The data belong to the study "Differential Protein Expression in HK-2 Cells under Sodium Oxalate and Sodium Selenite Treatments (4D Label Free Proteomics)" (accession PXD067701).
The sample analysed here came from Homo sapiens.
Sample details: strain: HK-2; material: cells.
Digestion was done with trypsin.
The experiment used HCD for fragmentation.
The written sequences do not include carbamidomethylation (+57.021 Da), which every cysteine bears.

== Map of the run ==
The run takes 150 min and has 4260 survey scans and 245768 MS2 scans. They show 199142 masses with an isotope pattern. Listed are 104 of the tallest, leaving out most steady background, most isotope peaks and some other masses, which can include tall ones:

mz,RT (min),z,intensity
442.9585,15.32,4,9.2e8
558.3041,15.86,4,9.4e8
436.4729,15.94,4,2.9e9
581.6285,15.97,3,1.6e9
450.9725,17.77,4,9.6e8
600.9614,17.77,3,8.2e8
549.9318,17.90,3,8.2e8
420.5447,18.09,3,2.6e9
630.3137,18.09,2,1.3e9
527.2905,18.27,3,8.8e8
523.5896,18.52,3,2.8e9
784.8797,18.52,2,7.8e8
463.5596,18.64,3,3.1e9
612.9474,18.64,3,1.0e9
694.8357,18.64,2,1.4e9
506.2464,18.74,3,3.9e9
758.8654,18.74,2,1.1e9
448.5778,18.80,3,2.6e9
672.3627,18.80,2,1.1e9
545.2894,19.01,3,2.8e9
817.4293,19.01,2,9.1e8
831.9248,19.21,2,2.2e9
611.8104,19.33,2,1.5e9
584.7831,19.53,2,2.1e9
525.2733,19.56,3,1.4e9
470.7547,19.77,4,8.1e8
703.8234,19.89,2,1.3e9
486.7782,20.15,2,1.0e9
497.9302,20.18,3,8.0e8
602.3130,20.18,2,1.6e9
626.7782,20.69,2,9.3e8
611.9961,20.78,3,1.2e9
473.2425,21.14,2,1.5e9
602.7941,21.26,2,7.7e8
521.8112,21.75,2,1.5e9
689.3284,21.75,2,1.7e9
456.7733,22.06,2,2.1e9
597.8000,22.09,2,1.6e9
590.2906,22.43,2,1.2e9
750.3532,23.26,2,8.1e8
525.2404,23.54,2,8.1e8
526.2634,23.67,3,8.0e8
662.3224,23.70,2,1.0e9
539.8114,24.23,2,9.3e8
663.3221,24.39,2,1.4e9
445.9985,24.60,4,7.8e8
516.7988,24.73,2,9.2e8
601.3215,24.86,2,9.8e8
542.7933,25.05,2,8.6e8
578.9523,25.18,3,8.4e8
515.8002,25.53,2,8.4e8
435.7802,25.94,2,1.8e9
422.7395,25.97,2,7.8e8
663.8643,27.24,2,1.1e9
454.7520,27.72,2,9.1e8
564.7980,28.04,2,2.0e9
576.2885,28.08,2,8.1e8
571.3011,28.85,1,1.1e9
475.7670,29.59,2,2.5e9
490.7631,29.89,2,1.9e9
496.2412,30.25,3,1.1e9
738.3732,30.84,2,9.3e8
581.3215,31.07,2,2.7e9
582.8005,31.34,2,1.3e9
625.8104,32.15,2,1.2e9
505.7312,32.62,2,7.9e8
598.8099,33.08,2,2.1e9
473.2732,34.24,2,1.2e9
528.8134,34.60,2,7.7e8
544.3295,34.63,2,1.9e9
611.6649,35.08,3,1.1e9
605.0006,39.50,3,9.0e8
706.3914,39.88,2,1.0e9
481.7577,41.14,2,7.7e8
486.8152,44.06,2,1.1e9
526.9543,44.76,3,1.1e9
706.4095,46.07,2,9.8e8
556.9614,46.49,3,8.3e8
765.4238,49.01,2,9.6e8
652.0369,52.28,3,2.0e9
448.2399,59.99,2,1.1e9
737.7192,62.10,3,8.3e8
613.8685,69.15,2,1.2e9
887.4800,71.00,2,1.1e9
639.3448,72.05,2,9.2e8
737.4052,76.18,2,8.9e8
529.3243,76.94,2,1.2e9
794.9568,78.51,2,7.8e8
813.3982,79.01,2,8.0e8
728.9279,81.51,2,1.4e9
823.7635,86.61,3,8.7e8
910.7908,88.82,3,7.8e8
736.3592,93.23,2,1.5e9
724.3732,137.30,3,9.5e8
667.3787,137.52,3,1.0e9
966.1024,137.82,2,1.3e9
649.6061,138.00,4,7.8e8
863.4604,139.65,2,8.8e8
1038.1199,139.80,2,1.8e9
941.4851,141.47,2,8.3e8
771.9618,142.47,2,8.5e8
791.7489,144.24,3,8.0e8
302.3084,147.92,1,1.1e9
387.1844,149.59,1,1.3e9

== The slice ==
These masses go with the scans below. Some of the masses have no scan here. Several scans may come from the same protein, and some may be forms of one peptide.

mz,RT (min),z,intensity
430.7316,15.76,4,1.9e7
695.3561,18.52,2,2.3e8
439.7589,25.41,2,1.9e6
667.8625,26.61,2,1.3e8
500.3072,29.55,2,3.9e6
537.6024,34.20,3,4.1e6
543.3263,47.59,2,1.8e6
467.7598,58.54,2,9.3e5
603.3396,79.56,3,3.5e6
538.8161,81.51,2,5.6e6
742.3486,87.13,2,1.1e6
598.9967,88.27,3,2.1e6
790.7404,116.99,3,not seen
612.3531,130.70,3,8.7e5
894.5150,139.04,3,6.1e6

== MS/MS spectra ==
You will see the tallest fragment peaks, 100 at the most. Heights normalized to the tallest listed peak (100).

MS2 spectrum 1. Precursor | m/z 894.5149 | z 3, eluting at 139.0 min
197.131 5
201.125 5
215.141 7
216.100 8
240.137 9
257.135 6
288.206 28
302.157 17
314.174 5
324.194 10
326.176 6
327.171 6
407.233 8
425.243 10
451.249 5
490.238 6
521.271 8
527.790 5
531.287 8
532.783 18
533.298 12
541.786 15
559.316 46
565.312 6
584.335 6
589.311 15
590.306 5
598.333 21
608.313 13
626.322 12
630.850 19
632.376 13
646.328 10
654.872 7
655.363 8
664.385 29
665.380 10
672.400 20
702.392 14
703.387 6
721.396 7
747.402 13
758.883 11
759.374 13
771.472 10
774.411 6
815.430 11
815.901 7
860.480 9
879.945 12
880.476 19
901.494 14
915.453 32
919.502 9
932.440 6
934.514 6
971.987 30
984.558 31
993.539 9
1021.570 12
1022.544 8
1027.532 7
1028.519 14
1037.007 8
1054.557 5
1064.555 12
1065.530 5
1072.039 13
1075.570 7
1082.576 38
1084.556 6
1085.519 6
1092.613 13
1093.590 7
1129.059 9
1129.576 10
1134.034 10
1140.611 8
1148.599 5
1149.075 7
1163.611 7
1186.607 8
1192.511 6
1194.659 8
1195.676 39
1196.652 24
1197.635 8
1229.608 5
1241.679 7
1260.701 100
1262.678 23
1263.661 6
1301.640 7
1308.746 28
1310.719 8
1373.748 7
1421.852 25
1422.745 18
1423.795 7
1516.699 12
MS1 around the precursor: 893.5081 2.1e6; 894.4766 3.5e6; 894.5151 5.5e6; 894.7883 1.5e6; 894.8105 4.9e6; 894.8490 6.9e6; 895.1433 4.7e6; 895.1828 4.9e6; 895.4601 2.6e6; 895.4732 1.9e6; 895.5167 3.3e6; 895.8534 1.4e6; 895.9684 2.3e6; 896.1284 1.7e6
Likeliest peptide: SLVHAGVPASYLLIPAASYVLPEVSK
Conf.: 99%
From: Translation initiation factor eIF2B subunit delta (EIF2B4, Q9UI10)
Assignments: b(2) = 201.125, int. PAA = 240.137, int. PEV = 326.176, int. PAAS = 327.171, b(10)-H2O++ = 451.249, int. PAASY = 490.238, b(11)-H2O++ = 532.783, b(11)++ = 541.786, y(5) = 559.316, b(6) = 565.312, b(12)++ = 598.333, y(12)++ = 630.850, b(13)++ = 654.872, y(6)-NH3 = 655.363, b(7) = 664.385, y(6) = 672.400, y(7) = 771.472, b(10)-H2O = 901.494, b(10) = 919.502, y(8) = 934.514, y(9) = 1021.570, b(11)-H2O = 1064.555, y(10)-NH3 = 1075.570, b(11) = 1082.576, y(10) = 1092.613, b(12) = 1195.676, y(12) = 1260.701, b(13) = 1308.746, b(14) = 1421.852

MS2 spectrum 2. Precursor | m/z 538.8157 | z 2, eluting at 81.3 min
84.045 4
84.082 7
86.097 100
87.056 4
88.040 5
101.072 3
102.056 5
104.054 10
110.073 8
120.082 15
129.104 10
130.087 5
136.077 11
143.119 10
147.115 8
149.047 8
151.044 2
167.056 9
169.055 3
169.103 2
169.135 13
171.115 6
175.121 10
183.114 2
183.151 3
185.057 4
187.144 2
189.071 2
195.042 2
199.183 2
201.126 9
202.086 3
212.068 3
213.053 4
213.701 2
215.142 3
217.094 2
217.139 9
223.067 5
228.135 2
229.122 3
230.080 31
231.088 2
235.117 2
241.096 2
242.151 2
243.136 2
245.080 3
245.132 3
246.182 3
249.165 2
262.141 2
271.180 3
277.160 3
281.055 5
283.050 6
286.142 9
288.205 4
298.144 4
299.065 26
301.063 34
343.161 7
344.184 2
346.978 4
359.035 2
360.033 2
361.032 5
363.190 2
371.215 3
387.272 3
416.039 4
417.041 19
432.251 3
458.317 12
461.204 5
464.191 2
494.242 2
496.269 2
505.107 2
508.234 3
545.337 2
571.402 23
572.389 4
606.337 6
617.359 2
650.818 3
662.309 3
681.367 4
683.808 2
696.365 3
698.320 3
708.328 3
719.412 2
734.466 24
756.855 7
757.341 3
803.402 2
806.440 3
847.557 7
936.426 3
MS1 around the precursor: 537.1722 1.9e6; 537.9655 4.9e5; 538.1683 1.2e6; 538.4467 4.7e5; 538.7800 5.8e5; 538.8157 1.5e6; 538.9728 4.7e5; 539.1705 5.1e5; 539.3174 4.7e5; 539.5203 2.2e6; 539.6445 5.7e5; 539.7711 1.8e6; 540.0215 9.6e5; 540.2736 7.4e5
Likeliest peptide: DNLYLAVLR
Conf.: 99%
From: Isoform 4 of Plectin (PLEC, Q15149-4)
Assignments: imm. L/I = 86.097, imm. N = 87.056, a(1) = 88.040, imm. Y = 136.077, y(1) = 175.121, a(2) = 202.086, b(2)-H2O = 212.068, b(2)-NH3 = 213.053, b(2) = 230.080, y(2)-NH3 = 271.180, y(2) = 288.205, b(3) = 343.161, y(3) = 387.272, y(4) = 458.317, y(5) = 571.402, y(6) = 734.466, y(7) = 847.557

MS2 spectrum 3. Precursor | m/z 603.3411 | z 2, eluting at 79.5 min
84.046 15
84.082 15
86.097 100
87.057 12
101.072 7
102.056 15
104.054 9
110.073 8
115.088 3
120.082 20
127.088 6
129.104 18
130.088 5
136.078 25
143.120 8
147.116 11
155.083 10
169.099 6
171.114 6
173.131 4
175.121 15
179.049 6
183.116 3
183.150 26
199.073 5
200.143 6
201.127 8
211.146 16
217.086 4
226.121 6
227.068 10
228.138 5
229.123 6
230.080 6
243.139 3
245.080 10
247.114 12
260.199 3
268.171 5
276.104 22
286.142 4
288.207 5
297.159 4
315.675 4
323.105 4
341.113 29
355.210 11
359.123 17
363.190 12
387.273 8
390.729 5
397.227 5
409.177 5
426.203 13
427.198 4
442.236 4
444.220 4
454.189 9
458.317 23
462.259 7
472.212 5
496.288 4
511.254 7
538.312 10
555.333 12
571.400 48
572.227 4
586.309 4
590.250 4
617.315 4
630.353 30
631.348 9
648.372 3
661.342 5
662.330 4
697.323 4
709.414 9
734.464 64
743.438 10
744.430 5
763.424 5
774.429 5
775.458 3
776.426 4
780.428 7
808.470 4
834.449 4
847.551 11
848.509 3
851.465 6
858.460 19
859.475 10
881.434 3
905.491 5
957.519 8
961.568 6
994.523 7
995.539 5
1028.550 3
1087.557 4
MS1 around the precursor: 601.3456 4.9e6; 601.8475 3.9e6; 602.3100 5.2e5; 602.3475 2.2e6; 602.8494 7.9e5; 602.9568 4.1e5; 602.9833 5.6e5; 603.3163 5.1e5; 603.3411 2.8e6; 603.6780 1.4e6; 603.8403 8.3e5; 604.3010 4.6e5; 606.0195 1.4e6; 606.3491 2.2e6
Compared with scan 2, the neutral mass is about 129.05 Da heavier. The peaks in common include that scan's y(1), y(2), y(3), y(4), y(5), y(6) and y(7). Shifted by that mass: that scan's b(2) to 359.123 (b(3) here), b(3) to 472.212 (b(4) here).
Likeliest peptide: EDNLYLAVLR
Conf.: 99%
From: Isoform 4 of Plectin (PLEC, Q15149-4)
Assignments: imm. E-H2O = 84.046, imm. L/I = 86.097, imm. N = 87.057, a(1) = 102.056, imm. Y = 136.078, y(1) = 175.121, a(2) = 217.086, b(2)-H2O = 227.068, b(2) = 245.080, y(2) = 288.207, b(3)-H2O = 341.113, b(3) = 359.123, y(3) = 387.273, y(4) = 458.317, b(4) = 472.212, y(5) = 571.400, y(6) = 734.464, y(7) = 847.551

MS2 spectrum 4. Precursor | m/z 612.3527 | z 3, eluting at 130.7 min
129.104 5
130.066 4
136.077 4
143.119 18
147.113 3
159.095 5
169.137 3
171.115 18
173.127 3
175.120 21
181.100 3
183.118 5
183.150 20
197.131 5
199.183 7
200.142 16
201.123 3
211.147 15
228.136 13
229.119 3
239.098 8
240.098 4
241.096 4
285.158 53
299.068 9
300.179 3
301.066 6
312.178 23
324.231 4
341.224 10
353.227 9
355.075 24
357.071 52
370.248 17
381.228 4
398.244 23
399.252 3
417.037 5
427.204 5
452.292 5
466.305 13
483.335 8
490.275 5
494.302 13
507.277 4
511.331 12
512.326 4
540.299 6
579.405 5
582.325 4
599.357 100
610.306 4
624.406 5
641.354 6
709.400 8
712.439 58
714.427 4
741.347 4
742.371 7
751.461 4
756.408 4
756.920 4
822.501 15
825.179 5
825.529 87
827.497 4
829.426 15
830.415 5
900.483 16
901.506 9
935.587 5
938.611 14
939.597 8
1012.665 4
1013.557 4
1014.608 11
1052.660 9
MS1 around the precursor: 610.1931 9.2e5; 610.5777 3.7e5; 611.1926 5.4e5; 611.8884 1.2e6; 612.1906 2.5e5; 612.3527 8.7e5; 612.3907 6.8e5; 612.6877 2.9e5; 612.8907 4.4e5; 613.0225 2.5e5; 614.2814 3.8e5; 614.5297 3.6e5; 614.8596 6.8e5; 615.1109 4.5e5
Likeliest peptide: IPILQWAIASTTLDHR
Conf.: 99%
From: Transportin-3 (TNPO3, Q9Y5L0)
Assignments: imm. W = 159.095, y(1) = 175.120, a(2) = 183.150, b(2) = 211.147, y(2) = 312.178, b(3) = 324.231, y(3) = 427.204, y(9)++ = 507.277, y(4) = 540.299, y(5) = 641.354, y(6) = 742.371, b(6) = 751.461, y(13)++ = 756.408, b(7) = 822.501, y(7) = 829.426, b(8) = 935.587, y(9) = 1013.557

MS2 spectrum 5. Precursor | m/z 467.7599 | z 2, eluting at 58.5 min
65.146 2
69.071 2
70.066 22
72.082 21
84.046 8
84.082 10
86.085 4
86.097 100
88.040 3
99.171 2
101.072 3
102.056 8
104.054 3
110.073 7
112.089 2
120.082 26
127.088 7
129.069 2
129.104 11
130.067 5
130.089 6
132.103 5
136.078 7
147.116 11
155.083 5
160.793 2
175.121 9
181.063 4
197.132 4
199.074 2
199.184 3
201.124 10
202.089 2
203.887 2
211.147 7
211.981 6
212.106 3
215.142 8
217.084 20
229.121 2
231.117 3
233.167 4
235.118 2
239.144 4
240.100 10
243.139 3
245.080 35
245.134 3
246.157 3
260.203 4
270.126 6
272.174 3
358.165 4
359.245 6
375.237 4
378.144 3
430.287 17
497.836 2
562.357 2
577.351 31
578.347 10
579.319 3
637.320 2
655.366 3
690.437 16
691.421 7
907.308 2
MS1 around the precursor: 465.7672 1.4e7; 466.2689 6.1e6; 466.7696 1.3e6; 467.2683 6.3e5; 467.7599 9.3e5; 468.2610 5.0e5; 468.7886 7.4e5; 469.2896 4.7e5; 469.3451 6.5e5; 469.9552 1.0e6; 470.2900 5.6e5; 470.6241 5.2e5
Likeliest peptide: DELFALAR
Conf.: 99%
From: NGFI-A-binding protein 1 (NAB1, Q13506)
Assignments: imm. E-H2O = 84.046, imm. L/I = 86.097, a(1) = 88.040, imm. E = 102.056, imm. R-NH3 = 112.089, imm. F = 120.082, y(1) = 175.121, int. EL-CO = 215.142, a(2) = 217.084, int. EL = 243.139, b(2) = 245.080, y(2) = 246.157, b(3) = 358.165, y(3) = 359.245, y(4) = 430.287, y(5) = 577.351, y(6) = 690.437

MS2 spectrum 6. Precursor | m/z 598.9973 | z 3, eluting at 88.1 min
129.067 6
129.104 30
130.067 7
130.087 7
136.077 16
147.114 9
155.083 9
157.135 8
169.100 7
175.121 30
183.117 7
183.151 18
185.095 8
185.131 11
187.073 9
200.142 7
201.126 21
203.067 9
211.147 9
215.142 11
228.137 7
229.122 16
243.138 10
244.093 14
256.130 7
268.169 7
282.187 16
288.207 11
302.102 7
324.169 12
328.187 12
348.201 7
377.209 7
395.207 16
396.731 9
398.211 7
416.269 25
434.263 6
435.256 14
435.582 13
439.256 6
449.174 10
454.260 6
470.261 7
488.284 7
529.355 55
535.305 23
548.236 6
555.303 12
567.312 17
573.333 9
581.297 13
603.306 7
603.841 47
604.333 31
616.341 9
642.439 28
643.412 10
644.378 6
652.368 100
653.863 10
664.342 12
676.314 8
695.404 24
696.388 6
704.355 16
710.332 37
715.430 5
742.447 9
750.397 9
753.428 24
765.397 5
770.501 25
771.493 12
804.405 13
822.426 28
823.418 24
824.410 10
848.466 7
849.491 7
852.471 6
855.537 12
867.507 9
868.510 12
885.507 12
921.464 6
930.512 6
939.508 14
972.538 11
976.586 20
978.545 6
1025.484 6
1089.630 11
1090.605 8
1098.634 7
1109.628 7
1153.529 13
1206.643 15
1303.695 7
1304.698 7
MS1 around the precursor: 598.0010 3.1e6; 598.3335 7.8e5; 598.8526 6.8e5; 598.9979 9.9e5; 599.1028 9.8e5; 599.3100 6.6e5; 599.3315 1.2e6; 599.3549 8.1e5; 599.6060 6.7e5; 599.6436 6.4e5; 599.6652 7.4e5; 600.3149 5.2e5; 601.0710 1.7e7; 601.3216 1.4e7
Likeliest peptide: SVHAWEISDQLLQIR
Conf.: 99%
From: Transportin-3 (TNPO3, Q9Y5L0)
Assignments: b(2)-H2O = 169.100, y(1) = 175.121, y(2) = 288.207, b(3) = 324.169, b(4) = 395.207, y(3) = 416.269, y(7)-H2O++ = 434.263, y(4) = 529.355, b(5) = 581.297, y(5) = 642.439, b(6) = 710.332, y(6) = 770.501, b(7) = 823.418, y(7)-H2O = 867.507, y(7)-NH3 = 868.510, y(7) = 885.507, y(8) = 972.538, b(9) = 1025.484, b(10) = 1153.529

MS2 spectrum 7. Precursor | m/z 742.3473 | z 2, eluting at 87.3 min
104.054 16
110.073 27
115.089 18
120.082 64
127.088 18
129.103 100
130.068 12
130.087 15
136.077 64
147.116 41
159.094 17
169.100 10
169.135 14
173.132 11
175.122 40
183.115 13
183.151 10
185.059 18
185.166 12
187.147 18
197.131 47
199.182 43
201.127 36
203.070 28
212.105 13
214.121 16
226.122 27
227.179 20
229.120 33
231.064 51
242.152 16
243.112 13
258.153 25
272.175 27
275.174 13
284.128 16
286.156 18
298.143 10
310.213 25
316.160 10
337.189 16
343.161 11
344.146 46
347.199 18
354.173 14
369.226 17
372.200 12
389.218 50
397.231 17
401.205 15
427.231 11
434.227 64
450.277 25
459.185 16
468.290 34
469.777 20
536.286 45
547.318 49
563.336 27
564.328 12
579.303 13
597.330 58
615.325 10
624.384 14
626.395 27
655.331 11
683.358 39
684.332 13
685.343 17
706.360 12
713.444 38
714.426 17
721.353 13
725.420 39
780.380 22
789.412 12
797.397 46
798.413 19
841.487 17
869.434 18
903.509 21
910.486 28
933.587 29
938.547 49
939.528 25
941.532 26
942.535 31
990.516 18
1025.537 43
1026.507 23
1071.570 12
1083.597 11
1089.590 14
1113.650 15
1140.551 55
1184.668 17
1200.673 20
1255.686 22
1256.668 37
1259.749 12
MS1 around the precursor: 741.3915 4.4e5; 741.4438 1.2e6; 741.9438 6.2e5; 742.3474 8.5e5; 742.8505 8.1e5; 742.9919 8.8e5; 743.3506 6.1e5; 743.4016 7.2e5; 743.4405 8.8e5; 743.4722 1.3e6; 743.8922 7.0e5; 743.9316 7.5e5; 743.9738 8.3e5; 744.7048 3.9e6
Likeliest peptide: DDLDDLNFFNQK
Conf.: 99%
From: Eukaryotic translation initiation factor 2 subunit 2 (EIF2S2, P20042)
Assignments: imm. F = 120.082, y(1)-H2O = 129.103, y(1)-NH3 = 130.087, y(1) = 147.116, a(2) = 203.070, b(2) = 231.064, y(2) = 275.174, b(3) = 344.146, y(3) = 389.218, b(4) = 459.185, y(4) = 536.286, y(5) = 683.358, y(6)-NH3 = 780.380, y(6) = 797.397, y(7) = 910.486, y(9) = 1140.551

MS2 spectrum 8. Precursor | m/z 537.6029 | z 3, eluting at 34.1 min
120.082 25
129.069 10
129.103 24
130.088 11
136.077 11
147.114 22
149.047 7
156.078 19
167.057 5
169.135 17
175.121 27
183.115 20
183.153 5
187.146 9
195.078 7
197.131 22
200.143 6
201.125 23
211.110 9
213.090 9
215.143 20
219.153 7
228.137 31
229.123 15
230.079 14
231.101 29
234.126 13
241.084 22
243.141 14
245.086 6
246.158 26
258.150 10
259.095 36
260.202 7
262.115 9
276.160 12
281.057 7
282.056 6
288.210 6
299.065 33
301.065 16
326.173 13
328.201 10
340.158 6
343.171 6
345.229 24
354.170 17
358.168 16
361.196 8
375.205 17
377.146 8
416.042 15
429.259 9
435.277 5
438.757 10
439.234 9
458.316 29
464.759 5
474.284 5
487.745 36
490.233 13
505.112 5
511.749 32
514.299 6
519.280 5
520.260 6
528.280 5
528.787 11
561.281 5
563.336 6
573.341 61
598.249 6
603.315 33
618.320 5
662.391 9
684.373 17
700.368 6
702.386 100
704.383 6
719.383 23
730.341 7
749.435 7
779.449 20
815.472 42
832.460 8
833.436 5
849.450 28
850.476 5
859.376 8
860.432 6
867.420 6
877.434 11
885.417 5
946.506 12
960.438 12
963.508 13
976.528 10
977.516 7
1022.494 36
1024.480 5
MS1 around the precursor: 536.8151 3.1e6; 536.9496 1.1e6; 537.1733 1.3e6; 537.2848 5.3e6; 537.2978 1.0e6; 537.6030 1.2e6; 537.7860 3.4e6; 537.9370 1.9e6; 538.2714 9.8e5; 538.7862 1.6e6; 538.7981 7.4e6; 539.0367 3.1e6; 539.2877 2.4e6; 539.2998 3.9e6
Likeliest peptide: LDNFVPNDRPTWH
Conf.: 55%
From: 3-beta-hydroxysteroid-Delta(8),Delta(7)-isomerase (EBP, Q15125), if the peptide is right
Assignments: imm. F = 120.082, y(1) = 156.078, a(2) = 201.125, b(2)-H2O = 211.110, b(2) = 229.123, b(3) = 343.171, b(4) = 490.233, y(8)++ = 511.749, y(9)++ = 561.281, y(8) = 1022.494

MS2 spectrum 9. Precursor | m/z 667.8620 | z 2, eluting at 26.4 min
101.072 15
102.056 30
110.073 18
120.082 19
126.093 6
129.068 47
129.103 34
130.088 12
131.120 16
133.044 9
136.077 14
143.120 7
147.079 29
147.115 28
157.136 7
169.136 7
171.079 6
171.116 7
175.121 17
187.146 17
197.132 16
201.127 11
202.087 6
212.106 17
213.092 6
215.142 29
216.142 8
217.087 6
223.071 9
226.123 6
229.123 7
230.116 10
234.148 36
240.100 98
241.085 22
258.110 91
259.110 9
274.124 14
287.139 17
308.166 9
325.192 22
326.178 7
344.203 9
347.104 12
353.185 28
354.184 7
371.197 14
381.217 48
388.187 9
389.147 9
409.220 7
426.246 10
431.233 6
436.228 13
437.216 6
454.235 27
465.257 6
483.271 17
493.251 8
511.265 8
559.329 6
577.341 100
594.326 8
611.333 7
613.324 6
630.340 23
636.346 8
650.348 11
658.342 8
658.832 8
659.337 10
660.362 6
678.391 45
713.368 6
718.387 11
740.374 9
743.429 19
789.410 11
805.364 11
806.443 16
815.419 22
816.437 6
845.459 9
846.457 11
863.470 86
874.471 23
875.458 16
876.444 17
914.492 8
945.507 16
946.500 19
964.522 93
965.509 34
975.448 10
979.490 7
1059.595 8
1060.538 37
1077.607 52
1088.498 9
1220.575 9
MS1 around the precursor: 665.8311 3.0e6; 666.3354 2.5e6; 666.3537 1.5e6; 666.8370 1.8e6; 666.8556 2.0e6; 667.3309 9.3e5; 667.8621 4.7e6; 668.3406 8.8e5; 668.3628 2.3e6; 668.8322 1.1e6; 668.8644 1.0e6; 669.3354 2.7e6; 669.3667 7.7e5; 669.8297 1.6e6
Likeliest peptide: EQLTGQTPVFSK
Conf.: 99%
From: Large ribosomal subunit protein uL5 (RPL11, P62913)
Assignments: imm. Q = 101.072, a(1) = 102.056, imm. F = 120.082, y(1)-H2O = 129.103, y(1)-NH3 = 130.088, y(1) = 147.115, int. PV-CO = 169.136, int. LT-CO = 187.146, int. PV = 197.132, int. LT = 215.142, a(2) = 230.116, y(2) = 234.148, b(2)-H2O = 240.100, b(2)-NH3 = 241.085, b(2) = 258.110, int. TGQ = 287.139, int. PVF = 344.203, b(3)-H2O = 353.185, b(3) = 371.197, y(3) = 381.217, int. TGQT = 388.187, int. PVFS = 431.233, b(4)-H2O = 454.235, y(5)-H2O = 559.329, y(5) = 577.341, y(11)-H2O++ = 594.326, y(6) = 678.391, y(7) = 806.443, y(8)-H2O = 845.459, y(8) = 863.470, y(9) = 964.522, y(10)-H2O = 1059.595, y(10) = 1077.607

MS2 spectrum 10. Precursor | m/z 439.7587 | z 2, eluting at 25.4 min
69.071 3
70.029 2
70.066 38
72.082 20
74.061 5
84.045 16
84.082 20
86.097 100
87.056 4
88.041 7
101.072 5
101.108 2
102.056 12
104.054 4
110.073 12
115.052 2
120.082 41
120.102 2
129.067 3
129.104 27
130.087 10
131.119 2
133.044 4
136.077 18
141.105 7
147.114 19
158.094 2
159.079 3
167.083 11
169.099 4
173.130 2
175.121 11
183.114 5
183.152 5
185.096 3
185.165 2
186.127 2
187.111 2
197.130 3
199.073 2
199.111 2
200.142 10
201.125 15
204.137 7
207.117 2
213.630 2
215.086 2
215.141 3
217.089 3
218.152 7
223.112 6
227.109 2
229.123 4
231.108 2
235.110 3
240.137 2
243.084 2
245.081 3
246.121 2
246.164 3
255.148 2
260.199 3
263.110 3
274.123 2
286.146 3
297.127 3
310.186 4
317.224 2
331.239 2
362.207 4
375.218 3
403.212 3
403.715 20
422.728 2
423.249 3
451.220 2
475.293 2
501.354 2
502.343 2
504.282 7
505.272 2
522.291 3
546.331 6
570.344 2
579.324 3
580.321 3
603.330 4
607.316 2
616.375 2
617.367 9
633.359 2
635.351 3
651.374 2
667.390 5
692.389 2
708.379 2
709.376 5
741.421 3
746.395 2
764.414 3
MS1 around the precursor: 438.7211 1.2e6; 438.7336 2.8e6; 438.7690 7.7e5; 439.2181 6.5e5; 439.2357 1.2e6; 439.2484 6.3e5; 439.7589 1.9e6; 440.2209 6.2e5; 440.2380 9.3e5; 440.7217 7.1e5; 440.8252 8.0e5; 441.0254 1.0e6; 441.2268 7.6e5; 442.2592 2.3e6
Likeliest peptide: SVIGFIDK
Conf.: 65%
From: Unconventional myosin-Id (MYO1D, O94832), if the peptide is right
Assignments: imm. V = 72.082, imm. K-NH3 = 84.082, imm. L/I = 86.097, imm. D = 88.041, imm. K = 101.108, imm. F = 120.082, y(1)-H2O = 129.104, y(1)-NH3 = 130.087, y(1) = 147.114, b(2)-H2O = 169.099, b(2) = 187.111, y(3) = 375.218, b(5) = 504.282, y(4)-NH3 = 505.272, y(4) = 522.291, y(5) = 579.324, b(6) = 617.367, y(6) = 692.389

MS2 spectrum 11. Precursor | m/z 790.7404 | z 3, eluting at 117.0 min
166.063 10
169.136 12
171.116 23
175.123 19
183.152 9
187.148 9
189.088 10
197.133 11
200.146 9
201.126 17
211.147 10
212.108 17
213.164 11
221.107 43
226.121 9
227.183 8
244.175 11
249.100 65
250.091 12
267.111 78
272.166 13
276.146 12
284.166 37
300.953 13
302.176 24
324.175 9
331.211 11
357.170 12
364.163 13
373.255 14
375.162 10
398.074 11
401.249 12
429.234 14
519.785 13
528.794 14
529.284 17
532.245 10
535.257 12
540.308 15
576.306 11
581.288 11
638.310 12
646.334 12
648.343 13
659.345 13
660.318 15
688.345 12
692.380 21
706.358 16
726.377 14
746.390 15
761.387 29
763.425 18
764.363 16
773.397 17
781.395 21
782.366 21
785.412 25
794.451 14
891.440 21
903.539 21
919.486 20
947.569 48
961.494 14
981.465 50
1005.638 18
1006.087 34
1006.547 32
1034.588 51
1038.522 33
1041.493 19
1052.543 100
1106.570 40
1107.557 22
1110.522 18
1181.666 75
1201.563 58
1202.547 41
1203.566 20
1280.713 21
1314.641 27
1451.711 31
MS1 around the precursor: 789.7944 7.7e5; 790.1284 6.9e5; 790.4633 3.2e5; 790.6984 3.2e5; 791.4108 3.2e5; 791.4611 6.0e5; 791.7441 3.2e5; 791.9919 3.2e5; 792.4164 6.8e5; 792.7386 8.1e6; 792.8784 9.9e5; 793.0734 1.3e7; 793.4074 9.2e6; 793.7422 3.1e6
Likeliest peptide: EHPSLELLHLYFNELSSEGR
Conf.: 90%
From: NLR family member X1 (NLRX1, Q86UT6)
Assignments: y(1) = 175.123, b(2)-H2O = 249.100, b(2) = 267.111, b(3) = 364.163, b(9)-H2O++ = 519.785, y(5) = 535.257, int. PSLEL = 540.308, b(10)-H2O++ = 576.306, y(6) = 648.343, y(8) = 891.440, b(8) = 919.486, b(9)-H2O = 1038.522, y(18)++ = 1052.543, y(10) = 1201.563, y(11) = 1314.641, y(12) = 1451.711

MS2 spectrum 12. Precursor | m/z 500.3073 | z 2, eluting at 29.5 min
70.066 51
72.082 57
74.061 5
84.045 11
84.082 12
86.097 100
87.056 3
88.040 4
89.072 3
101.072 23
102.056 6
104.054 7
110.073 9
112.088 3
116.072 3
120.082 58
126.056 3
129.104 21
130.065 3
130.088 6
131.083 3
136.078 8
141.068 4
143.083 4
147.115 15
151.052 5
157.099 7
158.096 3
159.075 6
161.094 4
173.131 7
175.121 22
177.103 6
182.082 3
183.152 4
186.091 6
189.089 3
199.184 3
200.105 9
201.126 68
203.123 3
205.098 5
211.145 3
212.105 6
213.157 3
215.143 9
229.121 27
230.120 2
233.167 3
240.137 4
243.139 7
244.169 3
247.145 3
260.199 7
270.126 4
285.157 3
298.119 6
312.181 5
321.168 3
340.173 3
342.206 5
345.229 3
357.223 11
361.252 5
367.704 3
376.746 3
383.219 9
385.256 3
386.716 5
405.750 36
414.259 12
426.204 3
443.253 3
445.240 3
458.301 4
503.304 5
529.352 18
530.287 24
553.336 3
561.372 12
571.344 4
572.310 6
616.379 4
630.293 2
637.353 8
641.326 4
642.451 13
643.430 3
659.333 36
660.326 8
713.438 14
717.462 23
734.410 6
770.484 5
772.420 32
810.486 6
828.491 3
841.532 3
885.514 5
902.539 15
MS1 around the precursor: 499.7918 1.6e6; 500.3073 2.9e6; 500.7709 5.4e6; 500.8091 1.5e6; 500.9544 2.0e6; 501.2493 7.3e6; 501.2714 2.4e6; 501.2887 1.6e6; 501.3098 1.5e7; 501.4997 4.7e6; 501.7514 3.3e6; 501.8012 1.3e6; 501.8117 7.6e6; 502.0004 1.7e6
Likeliest peptide: GTAQLALVAR
Conf.: 40%
From: Translation initiation factor eIF2B subunit delta (EIF2B4, Q9UI10), if the peptide is right
Assignments: imm. V = 72.082, imm. T = 74.061, imm. Q-NH3 = 84.045, imm. L/I = 86.097, imm. Q = 101.072, imm. R-NH3 = 112.088, a(2) = 131.083, b(2)-H2O = 141.068, y(1)-NH3 = 158.096, b(2) = 159.075, y(1) = 175.121, b(3)-H2O = 212.105, b(3) = 230.120, y(3) = 345.229, y(4) = 458.301, y(5) = 529.352, y(7) = 770.484, y(8) = 841.532

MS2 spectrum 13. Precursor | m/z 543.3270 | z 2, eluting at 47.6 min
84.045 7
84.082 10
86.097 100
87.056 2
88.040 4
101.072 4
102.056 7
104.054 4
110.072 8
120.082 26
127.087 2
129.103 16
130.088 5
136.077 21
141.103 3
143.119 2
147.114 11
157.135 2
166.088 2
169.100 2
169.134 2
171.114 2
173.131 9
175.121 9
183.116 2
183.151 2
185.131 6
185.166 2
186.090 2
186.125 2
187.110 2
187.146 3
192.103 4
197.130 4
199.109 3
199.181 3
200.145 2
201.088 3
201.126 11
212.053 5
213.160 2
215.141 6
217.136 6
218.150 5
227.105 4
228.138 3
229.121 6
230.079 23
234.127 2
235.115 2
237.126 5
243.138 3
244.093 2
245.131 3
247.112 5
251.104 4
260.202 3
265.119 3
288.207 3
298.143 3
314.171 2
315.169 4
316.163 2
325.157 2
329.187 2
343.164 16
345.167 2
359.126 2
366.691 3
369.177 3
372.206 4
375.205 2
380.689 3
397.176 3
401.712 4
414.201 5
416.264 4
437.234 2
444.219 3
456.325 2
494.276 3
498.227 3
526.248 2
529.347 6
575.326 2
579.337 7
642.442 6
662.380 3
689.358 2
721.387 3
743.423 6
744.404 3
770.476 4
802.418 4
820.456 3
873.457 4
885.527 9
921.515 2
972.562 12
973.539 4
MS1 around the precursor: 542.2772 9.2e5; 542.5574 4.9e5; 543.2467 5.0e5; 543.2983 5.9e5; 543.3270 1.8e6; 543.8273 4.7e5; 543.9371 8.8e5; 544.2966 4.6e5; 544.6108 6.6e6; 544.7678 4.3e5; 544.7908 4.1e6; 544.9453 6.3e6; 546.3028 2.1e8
Relative to scan 6, the neutral mass is about 709.33 Da lighter. Shared peaks include that scan's y(1), y(2), y(3), y(4), y(5) and y(7).
Likeliest peptide: ISDQLLQIR
Conf.: 98%
From: Transportin-3 (TNPO3, Q9Y5L0)
Assignments: imm. Q-NH3 = 84.045, imm. L/I = 86.097, imm. D = 88.040, imm. Q = 101.072, a(2) = 173.131, y(1) = 175.121, b(2)-H2O = 183.116, b(2) = 201.126, y(2) = 288.207, b(3)-H2O = 298.143, y(3) = 416.264, b(4) = 444.219, y(4) = 529.347, y(5) = 642.442, y(7) = 885.527, y(8) = 972.562

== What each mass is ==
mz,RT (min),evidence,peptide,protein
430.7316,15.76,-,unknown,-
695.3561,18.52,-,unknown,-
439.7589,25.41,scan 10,SVIGFIDK (uncertain),"MYO1D, if the peptide is right"
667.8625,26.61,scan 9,EQLTGQTPVFSK,RPL11
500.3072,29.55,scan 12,GTAQLALVAR (only a guess),"EIF2B4, if the peptide is right"
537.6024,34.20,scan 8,LDNFVPNDRPTWH (uncertain),"EBP, if the peptide is right"
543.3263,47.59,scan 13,ISDQLLQIR,TNPO3
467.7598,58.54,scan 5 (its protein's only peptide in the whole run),DELFALAR,NAB1 (rests on one peptide)
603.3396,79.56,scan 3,EDNLYLAVLR,PLEC
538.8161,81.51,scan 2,DNLYLAVLR,PLEC
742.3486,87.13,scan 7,DDLDDLNFFNQK,EIF2S2
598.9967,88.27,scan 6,SVHAWEISDQLLQIR,TNPO3
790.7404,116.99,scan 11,EHPSLELLHLYFNELSSEGR,NLRX1
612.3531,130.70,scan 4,IPILQWAIASTTLDHR,TNPO3
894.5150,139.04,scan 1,SLVHAGVPASYLLIPAASYVLPEVSK,EIF2B4

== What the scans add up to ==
- Scans 2 and 3: 2 peptides of Isoform 4 of Plectin (PLEC, Q15149-4). These scans cover residues 22-31 of its 4547 residues.
- Scans 4, 6 and 13: 3 peptides of Transportin-3 (TNPO3, Q9Y5L0). These scans cover residues 40-54 and 774-789 of its 923 residues.